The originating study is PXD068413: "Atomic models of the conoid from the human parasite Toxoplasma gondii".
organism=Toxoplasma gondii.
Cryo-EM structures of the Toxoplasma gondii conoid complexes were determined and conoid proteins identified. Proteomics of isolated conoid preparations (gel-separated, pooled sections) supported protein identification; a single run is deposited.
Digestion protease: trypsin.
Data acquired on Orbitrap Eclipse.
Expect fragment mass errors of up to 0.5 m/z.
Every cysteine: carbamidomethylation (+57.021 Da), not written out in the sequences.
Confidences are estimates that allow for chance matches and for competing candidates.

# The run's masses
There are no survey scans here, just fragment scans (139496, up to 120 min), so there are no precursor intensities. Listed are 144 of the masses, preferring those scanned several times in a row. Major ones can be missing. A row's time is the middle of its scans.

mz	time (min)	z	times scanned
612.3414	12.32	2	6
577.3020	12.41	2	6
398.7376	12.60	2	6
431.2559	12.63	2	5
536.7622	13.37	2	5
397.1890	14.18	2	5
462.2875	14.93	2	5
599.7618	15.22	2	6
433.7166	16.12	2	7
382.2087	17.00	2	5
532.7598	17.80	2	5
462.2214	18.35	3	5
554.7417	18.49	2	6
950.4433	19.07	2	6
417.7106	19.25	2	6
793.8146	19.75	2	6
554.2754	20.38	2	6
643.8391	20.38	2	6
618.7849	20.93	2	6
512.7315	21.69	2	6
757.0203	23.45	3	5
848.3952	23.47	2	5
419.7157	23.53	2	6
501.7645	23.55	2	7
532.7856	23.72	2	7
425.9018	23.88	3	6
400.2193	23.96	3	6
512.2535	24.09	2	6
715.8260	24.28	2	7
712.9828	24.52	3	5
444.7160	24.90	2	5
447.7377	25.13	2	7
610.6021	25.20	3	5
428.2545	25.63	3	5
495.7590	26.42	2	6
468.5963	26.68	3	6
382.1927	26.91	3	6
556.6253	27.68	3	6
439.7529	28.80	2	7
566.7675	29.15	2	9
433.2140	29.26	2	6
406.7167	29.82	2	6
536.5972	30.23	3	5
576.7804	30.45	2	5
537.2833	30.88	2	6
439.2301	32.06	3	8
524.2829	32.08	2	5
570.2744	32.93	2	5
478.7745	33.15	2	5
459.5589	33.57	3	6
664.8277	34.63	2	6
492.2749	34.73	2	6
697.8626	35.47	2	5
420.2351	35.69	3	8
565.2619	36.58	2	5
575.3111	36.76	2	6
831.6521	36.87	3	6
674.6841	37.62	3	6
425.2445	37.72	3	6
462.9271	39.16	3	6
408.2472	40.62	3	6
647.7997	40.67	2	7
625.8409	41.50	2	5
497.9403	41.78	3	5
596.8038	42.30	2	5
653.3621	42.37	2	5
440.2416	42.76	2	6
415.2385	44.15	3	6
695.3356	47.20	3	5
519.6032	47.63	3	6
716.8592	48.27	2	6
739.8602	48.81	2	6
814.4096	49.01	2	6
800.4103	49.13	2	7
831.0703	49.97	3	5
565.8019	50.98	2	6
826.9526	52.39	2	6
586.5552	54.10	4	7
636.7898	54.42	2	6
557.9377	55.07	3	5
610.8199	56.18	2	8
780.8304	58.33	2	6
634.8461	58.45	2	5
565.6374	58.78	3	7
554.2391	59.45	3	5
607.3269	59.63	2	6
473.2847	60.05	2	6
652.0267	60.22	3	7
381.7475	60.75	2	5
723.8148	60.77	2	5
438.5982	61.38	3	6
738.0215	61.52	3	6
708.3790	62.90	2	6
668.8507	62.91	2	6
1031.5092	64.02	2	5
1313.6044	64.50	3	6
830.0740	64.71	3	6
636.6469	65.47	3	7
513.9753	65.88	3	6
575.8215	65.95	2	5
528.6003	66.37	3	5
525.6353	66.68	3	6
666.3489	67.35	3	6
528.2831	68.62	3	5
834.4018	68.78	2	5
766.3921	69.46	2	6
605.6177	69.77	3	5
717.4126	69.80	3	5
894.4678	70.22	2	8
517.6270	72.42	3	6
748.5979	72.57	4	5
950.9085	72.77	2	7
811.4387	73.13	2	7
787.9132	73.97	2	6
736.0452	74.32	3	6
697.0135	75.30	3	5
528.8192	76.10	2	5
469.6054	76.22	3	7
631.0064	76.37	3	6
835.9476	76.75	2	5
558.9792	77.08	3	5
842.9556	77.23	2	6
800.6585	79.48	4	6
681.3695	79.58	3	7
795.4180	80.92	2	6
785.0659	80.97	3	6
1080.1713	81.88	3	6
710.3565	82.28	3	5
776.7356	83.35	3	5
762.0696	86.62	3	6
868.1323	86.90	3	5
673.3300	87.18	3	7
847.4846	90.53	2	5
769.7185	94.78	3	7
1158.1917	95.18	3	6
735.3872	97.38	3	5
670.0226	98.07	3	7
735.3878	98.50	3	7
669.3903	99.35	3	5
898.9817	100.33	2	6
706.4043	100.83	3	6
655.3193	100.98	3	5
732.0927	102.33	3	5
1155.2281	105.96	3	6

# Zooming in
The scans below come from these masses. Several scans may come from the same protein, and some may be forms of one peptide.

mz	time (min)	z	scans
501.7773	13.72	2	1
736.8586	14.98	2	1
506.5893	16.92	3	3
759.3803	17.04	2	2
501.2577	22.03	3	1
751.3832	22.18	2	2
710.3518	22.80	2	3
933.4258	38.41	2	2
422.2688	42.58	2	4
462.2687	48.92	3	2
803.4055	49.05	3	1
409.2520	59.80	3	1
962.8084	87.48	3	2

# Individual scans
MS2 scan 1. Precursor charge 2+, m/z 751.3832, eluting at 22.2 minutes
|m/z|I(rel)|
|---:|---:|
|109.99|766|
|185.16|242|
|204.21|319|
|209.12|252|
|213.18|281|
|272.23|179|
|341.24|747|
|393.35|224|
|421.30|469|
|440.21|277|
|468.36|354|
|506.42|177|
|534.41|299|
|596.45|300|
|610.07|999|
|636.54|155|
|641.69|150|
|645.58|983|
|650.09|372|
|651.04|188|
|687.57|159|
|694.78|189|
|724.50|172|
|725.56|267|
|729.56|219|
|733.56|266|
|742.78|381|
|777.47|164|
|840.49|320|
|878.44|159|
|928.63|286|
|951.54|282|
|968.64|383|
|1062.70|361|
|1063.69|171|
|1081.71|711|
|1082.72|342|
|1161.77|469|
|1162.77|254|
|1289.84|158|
Ion assignments: 185.16 b2-H2O; 272.23 y2; 468.36 y4; 596.45 y5; 724.50 y6; 742.78 precursor-H2O²⁺; 878.44 a8; 928.63 y8
Plausible peptides:
#1 AMQDQGFQKPVPR	90%
From: Uncharacterized protein (TGME49_228770, S8F1K1)

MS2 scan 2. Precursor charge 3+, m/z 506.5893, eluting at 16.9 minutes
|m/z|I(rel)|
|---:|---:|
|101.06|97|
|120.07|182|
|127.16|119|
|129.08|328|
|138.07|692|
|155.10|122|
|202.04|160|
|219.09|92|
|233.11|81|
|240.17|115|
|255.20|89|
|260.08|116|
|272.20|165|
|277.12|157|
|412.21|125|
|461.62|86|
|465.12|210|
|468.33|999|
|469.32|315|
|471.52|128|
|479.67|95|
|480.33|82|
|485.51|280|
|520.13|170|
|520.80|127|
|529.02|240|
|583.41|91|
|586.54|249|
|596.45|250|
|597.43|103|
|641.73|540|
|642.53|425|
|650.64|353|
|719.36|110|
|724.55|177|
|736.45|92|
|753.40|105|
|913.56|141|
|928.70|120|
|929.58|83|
Compared with scan 1, the neutral mass is about 15.99 Da heavier. Shared peaks include that scan's y2, y4, y5, y6 and y8.
Ion assignments: 120.07 immonium F; 219.09 b2; 255.20 y2-NH3; 272.20 y2; 461.62 b8²⁺; 465.12 y8²⁺; 468.33 y4; 469.32 y4 isotope; 529.02 y9²⁺; 586.54 y10²⁺; 596.45 y5; 597.43 y5 isotope; 650.64 y11²⁺; 724.55 y6; 928.70 y8; 929.58 y8 isotope
Plausible peptides:
#1 AM(+15.99)QDQGFQKPVPR	99%
From: Uncharacterized protein (TGME49_228770, S8F1K1)

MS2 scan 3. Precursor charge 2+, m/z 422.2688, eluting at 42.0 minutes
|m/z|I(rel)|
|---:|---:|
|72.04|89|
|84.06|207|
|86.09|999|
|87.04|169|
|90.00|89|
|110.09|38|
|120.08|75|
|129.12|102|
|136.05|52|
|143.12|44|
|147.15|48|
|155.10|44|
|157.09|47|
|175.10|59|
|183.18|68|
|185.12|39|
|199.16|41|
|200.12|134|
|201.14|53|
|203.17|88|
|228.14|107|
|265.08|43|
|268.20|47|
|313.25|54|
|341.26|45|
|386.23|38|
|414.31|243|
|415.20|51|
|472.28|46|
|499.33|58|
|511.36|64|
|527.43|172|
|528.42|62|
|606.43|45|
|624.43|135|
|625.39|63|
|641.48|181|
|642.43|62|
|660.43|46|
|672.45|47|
Ion assignments: 72.04 y1-H2O; 86.09 immonium L/I; 90.00 y1; 183.18 b2-NH3; 185.12 y2-H2O; 200.12 b2; 203.17 y2; 414.31 b4; 415.20 b4 isotope; 527.43 b5; 528.42 b5 isotope; 624.43 b6-NH3; 625.39 b6-NH3 isotope; 641.48 b6; 642.43 b6 isotope
Plausible peptides:
#1 KATLINLA	99%
From: Uncharacterized protein (TGME49_228770, S8F1K1)

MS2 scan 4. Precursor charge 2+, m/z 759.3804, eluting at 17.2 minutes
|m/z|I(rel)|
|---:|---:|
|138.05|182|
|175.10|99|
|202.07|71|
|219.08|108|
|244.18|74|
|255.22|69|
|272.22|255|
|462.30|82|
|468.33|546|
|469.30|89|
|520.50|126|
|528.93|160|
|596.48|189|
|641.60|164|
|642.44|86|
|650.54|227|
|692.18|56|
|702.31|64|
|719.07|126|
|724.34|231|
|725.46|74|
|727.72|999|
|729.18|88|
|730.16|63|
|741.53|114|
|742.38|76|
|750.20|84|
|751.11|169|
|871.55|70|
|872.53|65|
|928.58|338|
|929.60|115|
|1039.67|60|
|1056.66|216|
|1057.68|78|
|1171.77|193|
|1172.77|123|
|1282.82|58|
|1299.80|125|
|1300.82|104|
Same neutral mass as scan 2, at another charge and at about the same time. The peaks in common include scan 2's b2, y2, y4, y5, y8, y9²⁺ and y11²⁺.
Ion assignments: 175.10 y1; 202.07 b2-NH3; 219.08 b2; 255.22 y2-NH3; 272.22 y2; 462.30 b4; 468.33 y4; 469.30 y4 isotope; 528.93 y9²⁺; 596.48 y5; 641.60 y11-H2O²⁺; 650.54 y11²⁺; 724.34 y6 or y12²⁺; 750.20 precursor-H2O²⁺; 871.55 y7; 928.58 y8; 929.60 y8 isotope; 1039.67 y9-NH3; 1056.66 y9; 1057.68 y9 isotope; 1171.77 y10; 1172.77 y10 isotope; 1282.82 y11-NH3; 1299.80 y11; 1300.82 y11 isotope
Plausible peptides:
#1 AM(+15.99)QDQGFQKPVPR	99%
From: Uncharacterized protein (TGME49_228770, S8F1K1)

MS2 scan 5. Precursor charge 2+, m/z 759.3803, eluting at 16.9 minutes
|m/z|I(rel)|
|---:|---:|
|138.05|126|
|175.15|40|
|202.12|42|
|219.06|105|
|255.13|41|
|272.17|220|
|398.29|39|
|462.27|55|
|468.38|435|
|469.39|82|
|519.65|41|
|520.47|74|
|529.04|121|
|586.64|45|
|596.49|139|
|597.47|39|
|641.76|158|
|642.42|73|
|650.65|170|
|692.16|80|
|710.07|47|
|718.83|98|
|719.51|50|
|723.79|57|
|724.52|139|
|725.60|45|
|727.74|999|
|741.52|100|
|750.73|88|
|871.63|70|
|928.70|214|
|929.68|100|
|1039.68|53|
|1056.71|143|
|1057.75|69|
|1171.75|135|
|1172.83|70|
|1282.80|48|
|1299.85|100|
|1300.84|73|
The same neutral mass as scan 2, at another charge and at about the same time. Recurring here: scan 2's y2, y4, y5, y6, y8, y9²⁺, y10²⁺ and y11²⁺.
Ion assignments: 175.15 y1; 202.12 b2-NH3; 219.06 b2; 272.17 y2; 462.27 b4; 468.38 y4; 469.39 y4 isotope; 529.04 y9²⁺; 586.64 y10²⁺; 596.49 y5; 597.47 y5 isotope; 650.65 y11²⁺; 724.52 y6; 725.60 y6 isotope; 750.73 precursor-H2O²⁺; 871.63 y7; 928.70 y8; 929.68 y8 isotope; 1039.68 y9-NH3; 1056.71 y9; 1057.75 y9 isotope; 1171.75 y10; 1172.83 y10 isotope; 1282.80 y11-NH3; 1299.85 y11; 1300.84 y11 isotope
Plausible peptides:
#1 AM(+15.99)QDQGFQKPVPR	99%
From: Uncharacterized protein (TGME49_228770, S8F1K1)

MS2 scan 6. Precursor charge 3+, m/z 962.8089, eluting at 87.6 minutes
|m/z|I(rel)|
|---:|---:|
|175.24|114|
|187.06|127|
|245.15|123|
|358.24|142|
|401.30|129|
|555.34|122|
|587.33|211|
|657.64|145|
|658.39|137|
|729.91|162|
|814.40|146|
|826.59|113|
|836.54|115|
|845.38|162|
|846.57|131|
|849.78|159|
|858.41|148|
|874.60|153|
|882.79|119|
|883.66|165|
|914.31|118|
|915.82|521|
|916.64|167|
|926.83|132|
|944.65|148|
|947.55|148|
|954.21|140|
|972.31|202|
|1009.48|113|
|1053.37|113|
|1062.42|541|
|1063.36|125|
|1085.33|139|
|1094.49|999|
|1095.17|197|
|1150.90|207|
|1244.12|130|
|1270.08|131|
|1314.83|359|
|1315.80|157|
Ion assignments: 175.24 y1; 187.06 b2; 401.30 y3 or b4; 587.33 b6; 729.91 y19³⁺; 826.59 b16-H2O²⁺; 874.60 y7; 915.82 y16²⁺; 944.65 b9; 972.31 y17²⁺; 1085.33 y19-H2O²⁺; 1094.49 y19²⁺; 1150.90 y20²⁺; 1314.83 y11; 1315.80 y11 isotope
Plausible peptides:
#1 DAVDGELPM(+15.99)LPGM(+15.99)TLPDEVTEDKILR	90%
From: Uncharacterized protein (TGME49_228770, S8F1K1) (or a close relative)

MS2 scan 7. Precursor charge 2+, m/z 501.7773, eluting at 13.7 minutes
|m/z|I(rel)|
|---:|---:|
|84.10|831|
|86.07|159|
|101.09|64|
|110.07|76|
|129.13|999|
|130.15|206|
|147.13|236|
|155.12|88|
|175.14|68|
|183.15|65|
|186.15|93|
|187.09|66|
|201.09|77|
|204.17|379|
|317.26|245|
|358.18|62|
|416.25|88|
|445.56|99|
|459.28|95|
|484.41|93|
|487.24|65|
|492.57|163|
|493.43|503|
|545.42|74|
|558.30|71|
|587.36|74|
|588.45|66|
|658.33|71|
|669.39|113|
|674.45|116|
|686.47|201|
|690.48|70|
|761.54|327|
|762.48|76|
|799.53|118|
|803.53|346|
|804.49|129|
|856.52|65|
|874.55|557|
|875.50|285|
Ion assignments: 86.07 immonium L/I; 101.09 a1; 129.13 y1-H2O; 147.13 y1; 183.15 b2-NH3; 186.15 y2-H2O; 204.17 y2; 317.26 y3; 416.25 y4; 545.42 y5; 587.36 b5; 658.33 a6; 669.39 b6-NH3; 674.45 y6; 686.47 b6; 799.53 b7; 803.53 y7; 804.49 y7 isotope; 874.55 y8; 875.50 y8 isotope
Plausible peptides:
#1 KAEEEVLGK	99%
From: Uncharacterized protein (TGME49_228770, S8F1K1)

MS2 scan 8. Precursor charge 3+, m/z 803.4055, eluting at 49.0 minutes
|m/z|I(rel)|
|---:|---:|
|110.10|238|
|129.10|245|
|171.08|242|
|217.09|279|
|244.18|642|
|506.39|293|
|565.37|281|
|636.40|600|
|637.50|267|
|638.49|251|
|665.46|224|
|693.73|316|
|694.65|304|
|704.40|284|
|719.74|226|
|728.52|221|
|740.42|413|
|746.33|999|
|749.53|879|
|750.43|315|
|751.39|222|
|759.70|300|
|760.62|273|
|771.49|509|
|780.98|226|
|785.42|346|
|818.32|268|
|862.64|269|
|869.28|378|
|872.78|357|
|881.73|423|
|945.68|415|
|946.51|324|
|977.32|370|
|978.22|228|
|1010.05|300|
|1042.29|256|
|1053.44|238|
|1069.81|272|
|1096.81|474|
Ion assignments: 110.10 immonium H; 129.10 y1-H2O; 217.09 b2; 244.18 y2; 565.37 y5; 636.40 y6; 637.50 y6 isotope; 693.73 b13²⁺; 749.53 y7; 750.43 y7 isotope; 862.64 y8; 881.73 y16²⁺; 945.68 y17²⁺; 1053.44 y19²⁺; 1096.81 y20²⁺
Plausible peptides:
#1 TDSSQQQRPAADTCIIAALHPK	90%
From: Uncharacterized protein (TGME49_228770, S8F1K1)

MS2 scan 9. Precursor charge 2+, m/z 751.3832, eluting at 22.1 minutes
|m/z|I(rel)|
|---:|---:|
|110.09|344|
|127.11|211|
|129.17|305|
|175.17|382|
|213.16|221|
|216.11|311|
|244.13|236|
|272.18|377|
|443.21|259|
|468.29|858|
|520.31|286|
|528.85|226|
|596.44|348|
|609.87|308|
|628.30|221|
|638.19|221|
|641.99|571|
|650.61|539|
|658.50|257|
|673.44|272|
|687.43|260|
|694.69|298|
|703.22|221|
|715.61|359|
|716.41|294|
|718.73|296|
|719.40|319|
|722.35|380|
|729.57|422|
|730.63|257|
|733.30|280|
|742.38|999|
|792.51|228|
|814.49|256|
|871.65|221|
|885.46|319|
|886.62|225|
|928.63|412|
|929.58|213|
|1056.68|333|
The same precursor as scan 1 and at about the same time. The peaks in common include that scan's y2, y4, y5 and y8.
Ion assignments: 175.17 y1 or a2; 272.18 y2; 468.29 y4; 528.85 y9²⁺; 596.44 y5; 650.61 y11²⁺; 742.38 precursor-H2O²⁺; 871.65 y7; 928.63 y8; 929.58 y8 isotope; 1056.68 y9
Plausible peptides:
#1 AMQDQGFQKPVPR	99%
From: Uncharacterized protein (TGME49_228770, S8F1K1)

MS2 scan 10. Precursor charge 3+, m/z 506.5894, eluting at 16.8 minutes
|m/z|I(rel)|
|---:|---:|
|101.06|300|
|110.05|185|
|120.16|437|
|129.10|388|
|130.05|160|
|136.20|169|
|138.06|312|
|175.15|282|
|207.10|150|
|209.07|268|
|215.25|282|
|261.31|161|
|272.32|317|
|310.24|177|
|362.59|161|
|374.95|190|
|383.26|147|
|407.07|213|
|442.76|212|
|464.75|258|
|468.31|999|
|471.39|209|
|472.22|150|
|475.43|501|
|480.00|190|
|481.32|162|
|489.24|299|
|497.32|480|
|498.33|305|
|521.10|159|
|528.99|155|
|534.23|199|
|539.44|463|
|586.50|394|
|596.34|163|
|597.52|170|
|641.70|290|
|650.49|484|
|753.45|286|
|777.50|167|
The same neutral mass as scan 4, in a different charge state and at about the same time. The peaks in common include scan 4's y1, y2, y4, y5, y9²⁺ and y11²⁺.
Ion assignments: 120.16 immonium F; 175.15 y1; 272.32 y2; 464.75 y8²⁺; 468.31 y4; 528.99 y9²⁺; 586.50 y10²⁺; 596.34 y5; 650.49 y11²⁺
Plausible peptides:
#1 AM(+15.99)QDQGFQKPVPR	99%
From: Uncharacterized protein (TGME49_228770, S8F1K1)

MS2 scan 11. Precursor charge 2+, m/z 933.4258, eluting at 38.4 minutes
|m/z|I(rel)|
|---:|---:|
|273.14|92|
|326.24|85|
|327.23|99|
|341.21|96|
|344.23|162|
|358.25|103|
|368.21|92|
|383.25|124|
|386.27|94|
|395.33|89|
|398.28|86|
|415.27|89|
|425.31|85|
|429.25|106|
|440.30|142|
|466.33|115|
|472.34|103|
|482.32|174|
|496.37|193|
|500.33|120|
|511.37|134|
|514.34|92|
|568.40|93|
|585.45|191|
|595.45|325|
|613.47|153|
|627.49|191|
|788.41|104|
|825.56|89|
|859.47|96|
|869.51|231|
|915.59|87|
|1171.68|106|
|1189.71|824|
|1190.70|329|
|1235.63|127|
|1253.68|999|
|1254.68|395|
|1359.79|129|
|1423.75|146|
Ion assignments: 344.23 a5; 395.33 y3; 415.27 a6; 425.31 b6-H2O; 466.33 y4; 472.34 a7; 482.32 b7-H2O; 500.33 b7; 585.45 a8; 595.45 y5 or b8-H2O; 613.47 b8; 627.49 y11²⁺; 825.56 y7; 869.51 y17²⁺; 1235.63 y11-H2O; 1253.68 y11; 1254.68 y11 isotope; 1423.75 y13
Plausible peptides:
#1 AGVSGAGLPTDDETEATM(+15.99)K	90%
From: Uncharacterized protein (TGME49_228770, S8F1K1)

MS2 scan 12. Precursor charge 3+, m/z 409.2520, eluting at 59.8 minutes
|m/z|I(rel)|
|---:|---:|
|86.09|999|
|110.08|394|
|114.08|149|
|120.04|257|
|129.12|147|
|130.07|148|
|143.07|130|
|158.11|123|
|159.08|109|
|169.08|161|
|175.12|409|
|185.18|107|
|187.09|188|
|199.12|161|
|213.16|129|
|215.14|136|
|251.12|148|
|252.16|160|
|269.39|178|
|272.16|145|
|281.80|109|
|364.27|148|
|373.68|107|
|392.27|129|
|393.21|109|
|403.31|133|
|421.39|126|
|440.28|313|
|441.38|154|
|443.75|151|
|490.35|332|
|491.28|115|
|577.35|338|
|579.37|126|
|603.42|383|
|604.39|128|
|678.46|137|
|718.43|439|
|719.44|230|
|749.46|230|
Ion assignments: 86.09 immonium L/I; 110.08 immonium H; 120.04 immonium F; 158.11 y1-NH3; 175.12 y1; 199.12 a2; 392.27 y3-NH3; 403.31 precursor-H2O³⁺; 443.75 y8²⁺; 579.37 y5; 678.46 y6; 718.43 b7; 719.44 b7 isotope; 749.46 y7
Plausible peptides:
#1 ILLHAVAVFSR	99%
From: Uncharacterized protein (TGME49_228770, S8F1K1)

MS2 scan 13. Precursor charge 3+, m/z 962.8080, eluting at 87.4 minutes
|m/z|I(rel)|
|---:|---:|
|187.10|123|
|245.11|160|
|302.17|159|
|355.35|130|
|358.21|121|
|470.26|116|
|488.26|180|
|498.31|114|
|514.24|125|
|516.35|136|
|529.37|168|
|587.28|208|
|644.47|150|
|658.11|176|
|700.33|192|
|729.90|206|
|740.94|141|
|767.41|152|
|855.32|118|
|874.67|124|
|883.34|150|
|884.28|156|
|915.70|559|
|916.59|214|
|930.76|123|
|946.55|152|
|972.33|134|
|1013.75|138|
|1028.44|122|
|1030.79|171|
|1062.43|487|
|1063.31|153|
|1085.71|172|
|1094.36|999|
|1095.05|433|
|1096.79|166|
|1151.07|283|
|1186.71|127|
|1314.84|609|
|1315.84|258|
Same precursor as scan 6 and at about the same time. Shared peaks include that scan's b2, b6, y7, y11, y16²⁺, y17²⁺, y19²⁺ and y20²⁺.
Ion assignments: 187.10 b2; 529.37 y4; 587.28 b6; 644.47 y5; 658.11 y11²⁺; 700.33 b7; 767.41 y20³⁺; 874.67 y7; 915.70 y16²⁺; 972.33 y17²⁺; 1094.36 y19²⁺; 1151.07 y20²⁺; 1314.84 y11; 1315.84 y11 isotope
Plausible peptides:
#1 DAVDGELPM(+15.99)LPGM(+15.99)TLPDEVTEDKILR	90%
From: Uncharacterized protein (TGME49_228770, S8F1K1) (or a close relative)

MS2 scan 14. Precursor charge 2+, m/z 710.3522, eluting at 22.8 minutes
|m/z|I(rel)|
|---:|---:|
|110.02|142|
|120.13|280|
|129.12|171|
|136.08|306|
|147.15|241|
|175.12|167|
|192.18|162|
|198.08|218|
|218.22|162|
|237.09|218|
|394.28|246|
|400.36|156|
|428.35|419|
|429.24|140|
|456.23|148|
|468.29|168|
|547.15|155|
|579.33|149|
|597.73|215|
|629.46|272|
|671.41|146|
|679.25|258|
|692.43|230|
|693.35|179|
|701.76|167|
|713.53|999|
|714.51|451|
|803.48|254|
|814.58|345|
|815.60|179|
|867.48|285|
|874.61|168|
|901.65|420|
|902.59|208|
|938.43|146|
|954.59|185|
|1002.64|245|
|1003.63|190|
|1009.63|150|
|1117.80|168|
Ion assignments: 129.12 y1-H2O; 147.15 y1; 198.08 b3-H2O; 218.22 y2; 400.36 b5-H2O; 428.35 y4; 429.24 y4 isotope; 701.76 precursor-H2O²⁺; 713.53 y7; 714.51 y7 isotope; 814.58 y8; 815.60 y8 isotope; 901.65 y9; 902.59 y9 isotope; 1002.64 y10; 1003.63 y10 isotope; 1117.80 y11
Plausible peptides:
#1 GSASDTSTPTSPLAK	99%
From: Uncharacterized protein (TGME49_228770, S8F1K1)

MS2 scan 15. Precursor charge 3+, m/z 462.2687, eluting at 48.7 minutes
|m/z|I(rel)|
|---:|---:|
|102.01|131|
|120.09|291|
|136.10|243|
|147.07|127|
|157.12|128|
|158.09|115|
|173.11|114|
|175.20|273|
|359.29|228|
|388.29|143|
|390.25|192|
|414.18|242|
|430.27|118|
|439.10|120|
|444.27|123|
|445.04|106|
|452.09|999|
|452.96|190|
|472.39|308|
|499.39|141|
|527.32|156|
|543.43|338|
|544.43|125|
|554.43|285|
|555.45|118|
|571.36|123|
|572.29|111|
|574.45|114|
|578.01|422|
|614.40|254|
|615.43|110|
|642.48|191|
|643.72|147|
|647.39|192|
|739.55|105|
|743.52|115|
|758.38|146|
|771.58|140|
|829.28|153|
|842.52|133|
Ion assignments: 175.20 y1; 359.29 y3; 472.39 y4; 543.43 y5; 544.43 y5 isotope; 571.36 b5; 614.40 y6; 615.43 y6 isotope; 642.48 b6; 743.52 y7; 771.58 b7; 842.52 b8
Plausible peptides:
#1 ERLTAAEAAILAR	99%
From: Uncharacterized protein (TGME49_228770, S8F1K1)

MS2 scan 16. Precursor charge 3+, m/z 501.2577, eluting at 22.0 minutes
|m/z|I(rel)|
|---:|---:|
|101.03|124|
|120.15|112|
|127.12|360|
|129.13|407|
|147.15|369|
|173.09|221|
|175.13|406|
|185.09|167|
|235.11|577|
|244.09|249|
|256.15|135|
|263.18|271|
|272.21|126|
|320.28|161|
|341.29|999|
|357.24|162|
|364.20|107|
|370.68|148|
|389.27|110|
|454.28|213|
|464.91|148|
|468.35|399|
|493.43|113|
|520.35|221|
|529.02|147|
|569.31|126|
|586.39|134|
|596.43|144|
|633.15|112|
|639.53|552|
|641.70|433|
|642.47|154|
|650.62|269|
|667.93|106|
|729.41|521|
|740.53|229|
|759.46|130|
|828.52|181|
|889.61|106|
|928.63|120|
Same neutral mass as scan 1, in a different charge state and at about the same time. The peaks in common include scan 1's y2, y4, y5 and y8.
Ion assignments: 120.15 immonium F; 175.13 y1; 185.09 b2-H2O; 235.11 y4²⁺; 272.21 y2; 464.91 y8²⁺; 468.35 y4; 529.02 y9²⁺; 586.39 y10²⁺; 596.43 y5; 650.62 y11²⁺; 928.63 y8
Plausible peptides:
#1 AMQDQGFQKPVPR	99%
From: Uncharacterized protein (TGME49_228770, S8F1K1)

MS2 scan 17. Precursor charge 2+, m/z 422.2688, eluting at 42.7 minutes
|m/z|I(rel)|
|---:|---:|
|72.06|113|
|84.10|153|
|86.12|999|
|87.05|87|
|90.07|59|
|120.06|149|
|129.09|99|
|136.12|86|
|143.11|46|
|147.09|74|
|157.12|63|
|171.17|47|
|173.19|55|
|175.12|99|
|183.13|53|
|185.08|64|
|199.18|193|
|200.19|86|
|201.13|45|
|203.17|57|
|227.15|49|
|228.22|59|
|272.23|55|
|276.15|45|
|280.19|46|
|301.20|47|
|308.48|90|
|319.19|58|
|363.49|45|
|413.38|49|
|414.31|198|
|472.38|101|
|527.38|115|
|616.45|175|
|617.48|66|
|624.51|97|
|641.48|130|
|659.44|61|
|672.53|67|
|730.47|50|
The same precursor as scan 3. Shared peaks include that scan's b2, b4, b5, b6, y1 and y2.
Ion assignments: 72.06 y1-H2O; 86.12 immonium L/I; 90.07 y1; 183.13 b2-NH3; 185.08 y2-H2O; 200.19 b2; 203.17 y2; 301.20 b3; 414.31 b4; 527.38 b5; 641.48 b6
Plausible peptides:
#1 KATLINLA	99%
From: Uncharacterized protein (TGME49_228770, S8F1K1)

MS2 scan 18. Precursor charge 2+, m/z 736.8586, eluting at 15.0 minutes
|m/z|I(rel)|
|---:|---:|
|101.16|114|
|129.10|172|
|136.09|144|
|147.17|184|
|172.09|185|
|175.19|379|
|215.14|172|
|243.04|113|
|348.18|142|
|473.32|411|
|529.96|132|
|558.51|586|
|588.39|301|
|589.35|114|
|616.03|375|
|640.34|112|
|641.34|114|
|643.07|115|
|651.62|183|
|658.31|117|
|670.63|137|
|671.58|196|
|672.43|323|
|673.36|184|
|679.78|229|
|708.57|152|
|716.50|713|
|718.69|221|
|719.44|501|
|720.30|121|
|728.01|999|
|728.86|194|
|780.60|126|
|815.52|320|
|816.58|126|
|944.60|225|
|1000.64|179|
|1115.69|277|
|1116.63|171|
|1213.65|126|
Ion assignments: 172.09 b3; 175.19 y1; 215.14 a4; 243.04 b4; 473.32 y4; 529.96 y9²⁺; 558.51 y10²⁺; 588.39 y5; 589.35 y5 isotope; 616.03 y11²⁺; 640.34 b8-H2O; 651.62 y12²⁺; 658.31 b8; 708.57 y14²⁺; 716.50 y6; 728.01 precursor-H2O²⁺; 815.52 y7; 816.58 y7 isotope; 944.60 y8; 1000.64 b11; 1115.69 y10; 1116.63 y10 isotope; 1213.65 y11-NH3
Plausible peptides:
#1 GGGADGNEVKDNAIR	99%
From: Uncharacterized protein (TGME49_228770, S8F1K1)

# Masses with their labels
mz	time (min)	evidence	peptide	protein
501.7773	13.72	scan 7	KAEEEVLGK	Uncharacterized protein (S8F1K1)
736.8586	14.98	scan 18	GGGADGNEVKDNAIR	Uncharacterized protein (S8F1K1)
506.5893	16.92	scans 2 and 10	AM(+15.99)QDQGFQKPVPR	Uncharacterized protein (S8F1K1)
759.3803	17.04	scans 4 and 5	AM(+15.99)QDQGFQKPVPR	Uncharacterized protein (S8F1K1)
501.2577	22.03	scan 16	AMQDQGFQKPVPR	Uncharacterized protein (S8F1K1)
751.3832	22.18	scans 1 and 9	AMQDQGFQKPVPR	Uncharacterized protein (S8F1K1)
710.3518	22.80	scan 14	GSASDTSTPTSPLAK	Uncharacterized protein (S8F1K1)
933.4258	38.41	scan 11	AGVSGAGLPTDDETEATM(+15.99)K	Uncharacterized protein (S8F1K1)
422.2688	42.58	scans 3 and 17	KATLINLA	Uncharacterized protein (S8F1K1)
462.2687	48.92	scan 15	ERLTAAEAAILAR	Uncharacterized protein (S8F1K1)
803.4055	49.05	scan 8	TDSSQQQRPAADTCIIAALHPK	Uncharacterized protein (S8F1K1)
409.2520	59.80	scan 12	ILLHAVAVFSR	Uncharacterized protein (S8F1K1)
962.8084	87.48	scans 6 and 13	DAVDGELPM(+15.99)LPGM(+15.99)TLPDEVTEDKILR	Uncharacterized protein (S8F1K1) (or a close relative)

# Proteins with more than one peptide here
- Scans 1, 2, 3, 4, 5, 6, 7, 8, 9, 10, 11, 12, 13, 14, 15, 16, 17 and 18: 10 peptides of Uncharacterized protein (TGME49_228770, S8F1K1). These scans cover residues 52-70, 93-105, 119-131, 166-191, 211-225, 233-241, 251-261, 290-311, 353-367 and 535-542 of its 542 residues. 1 of the peptides could also come from a close relative.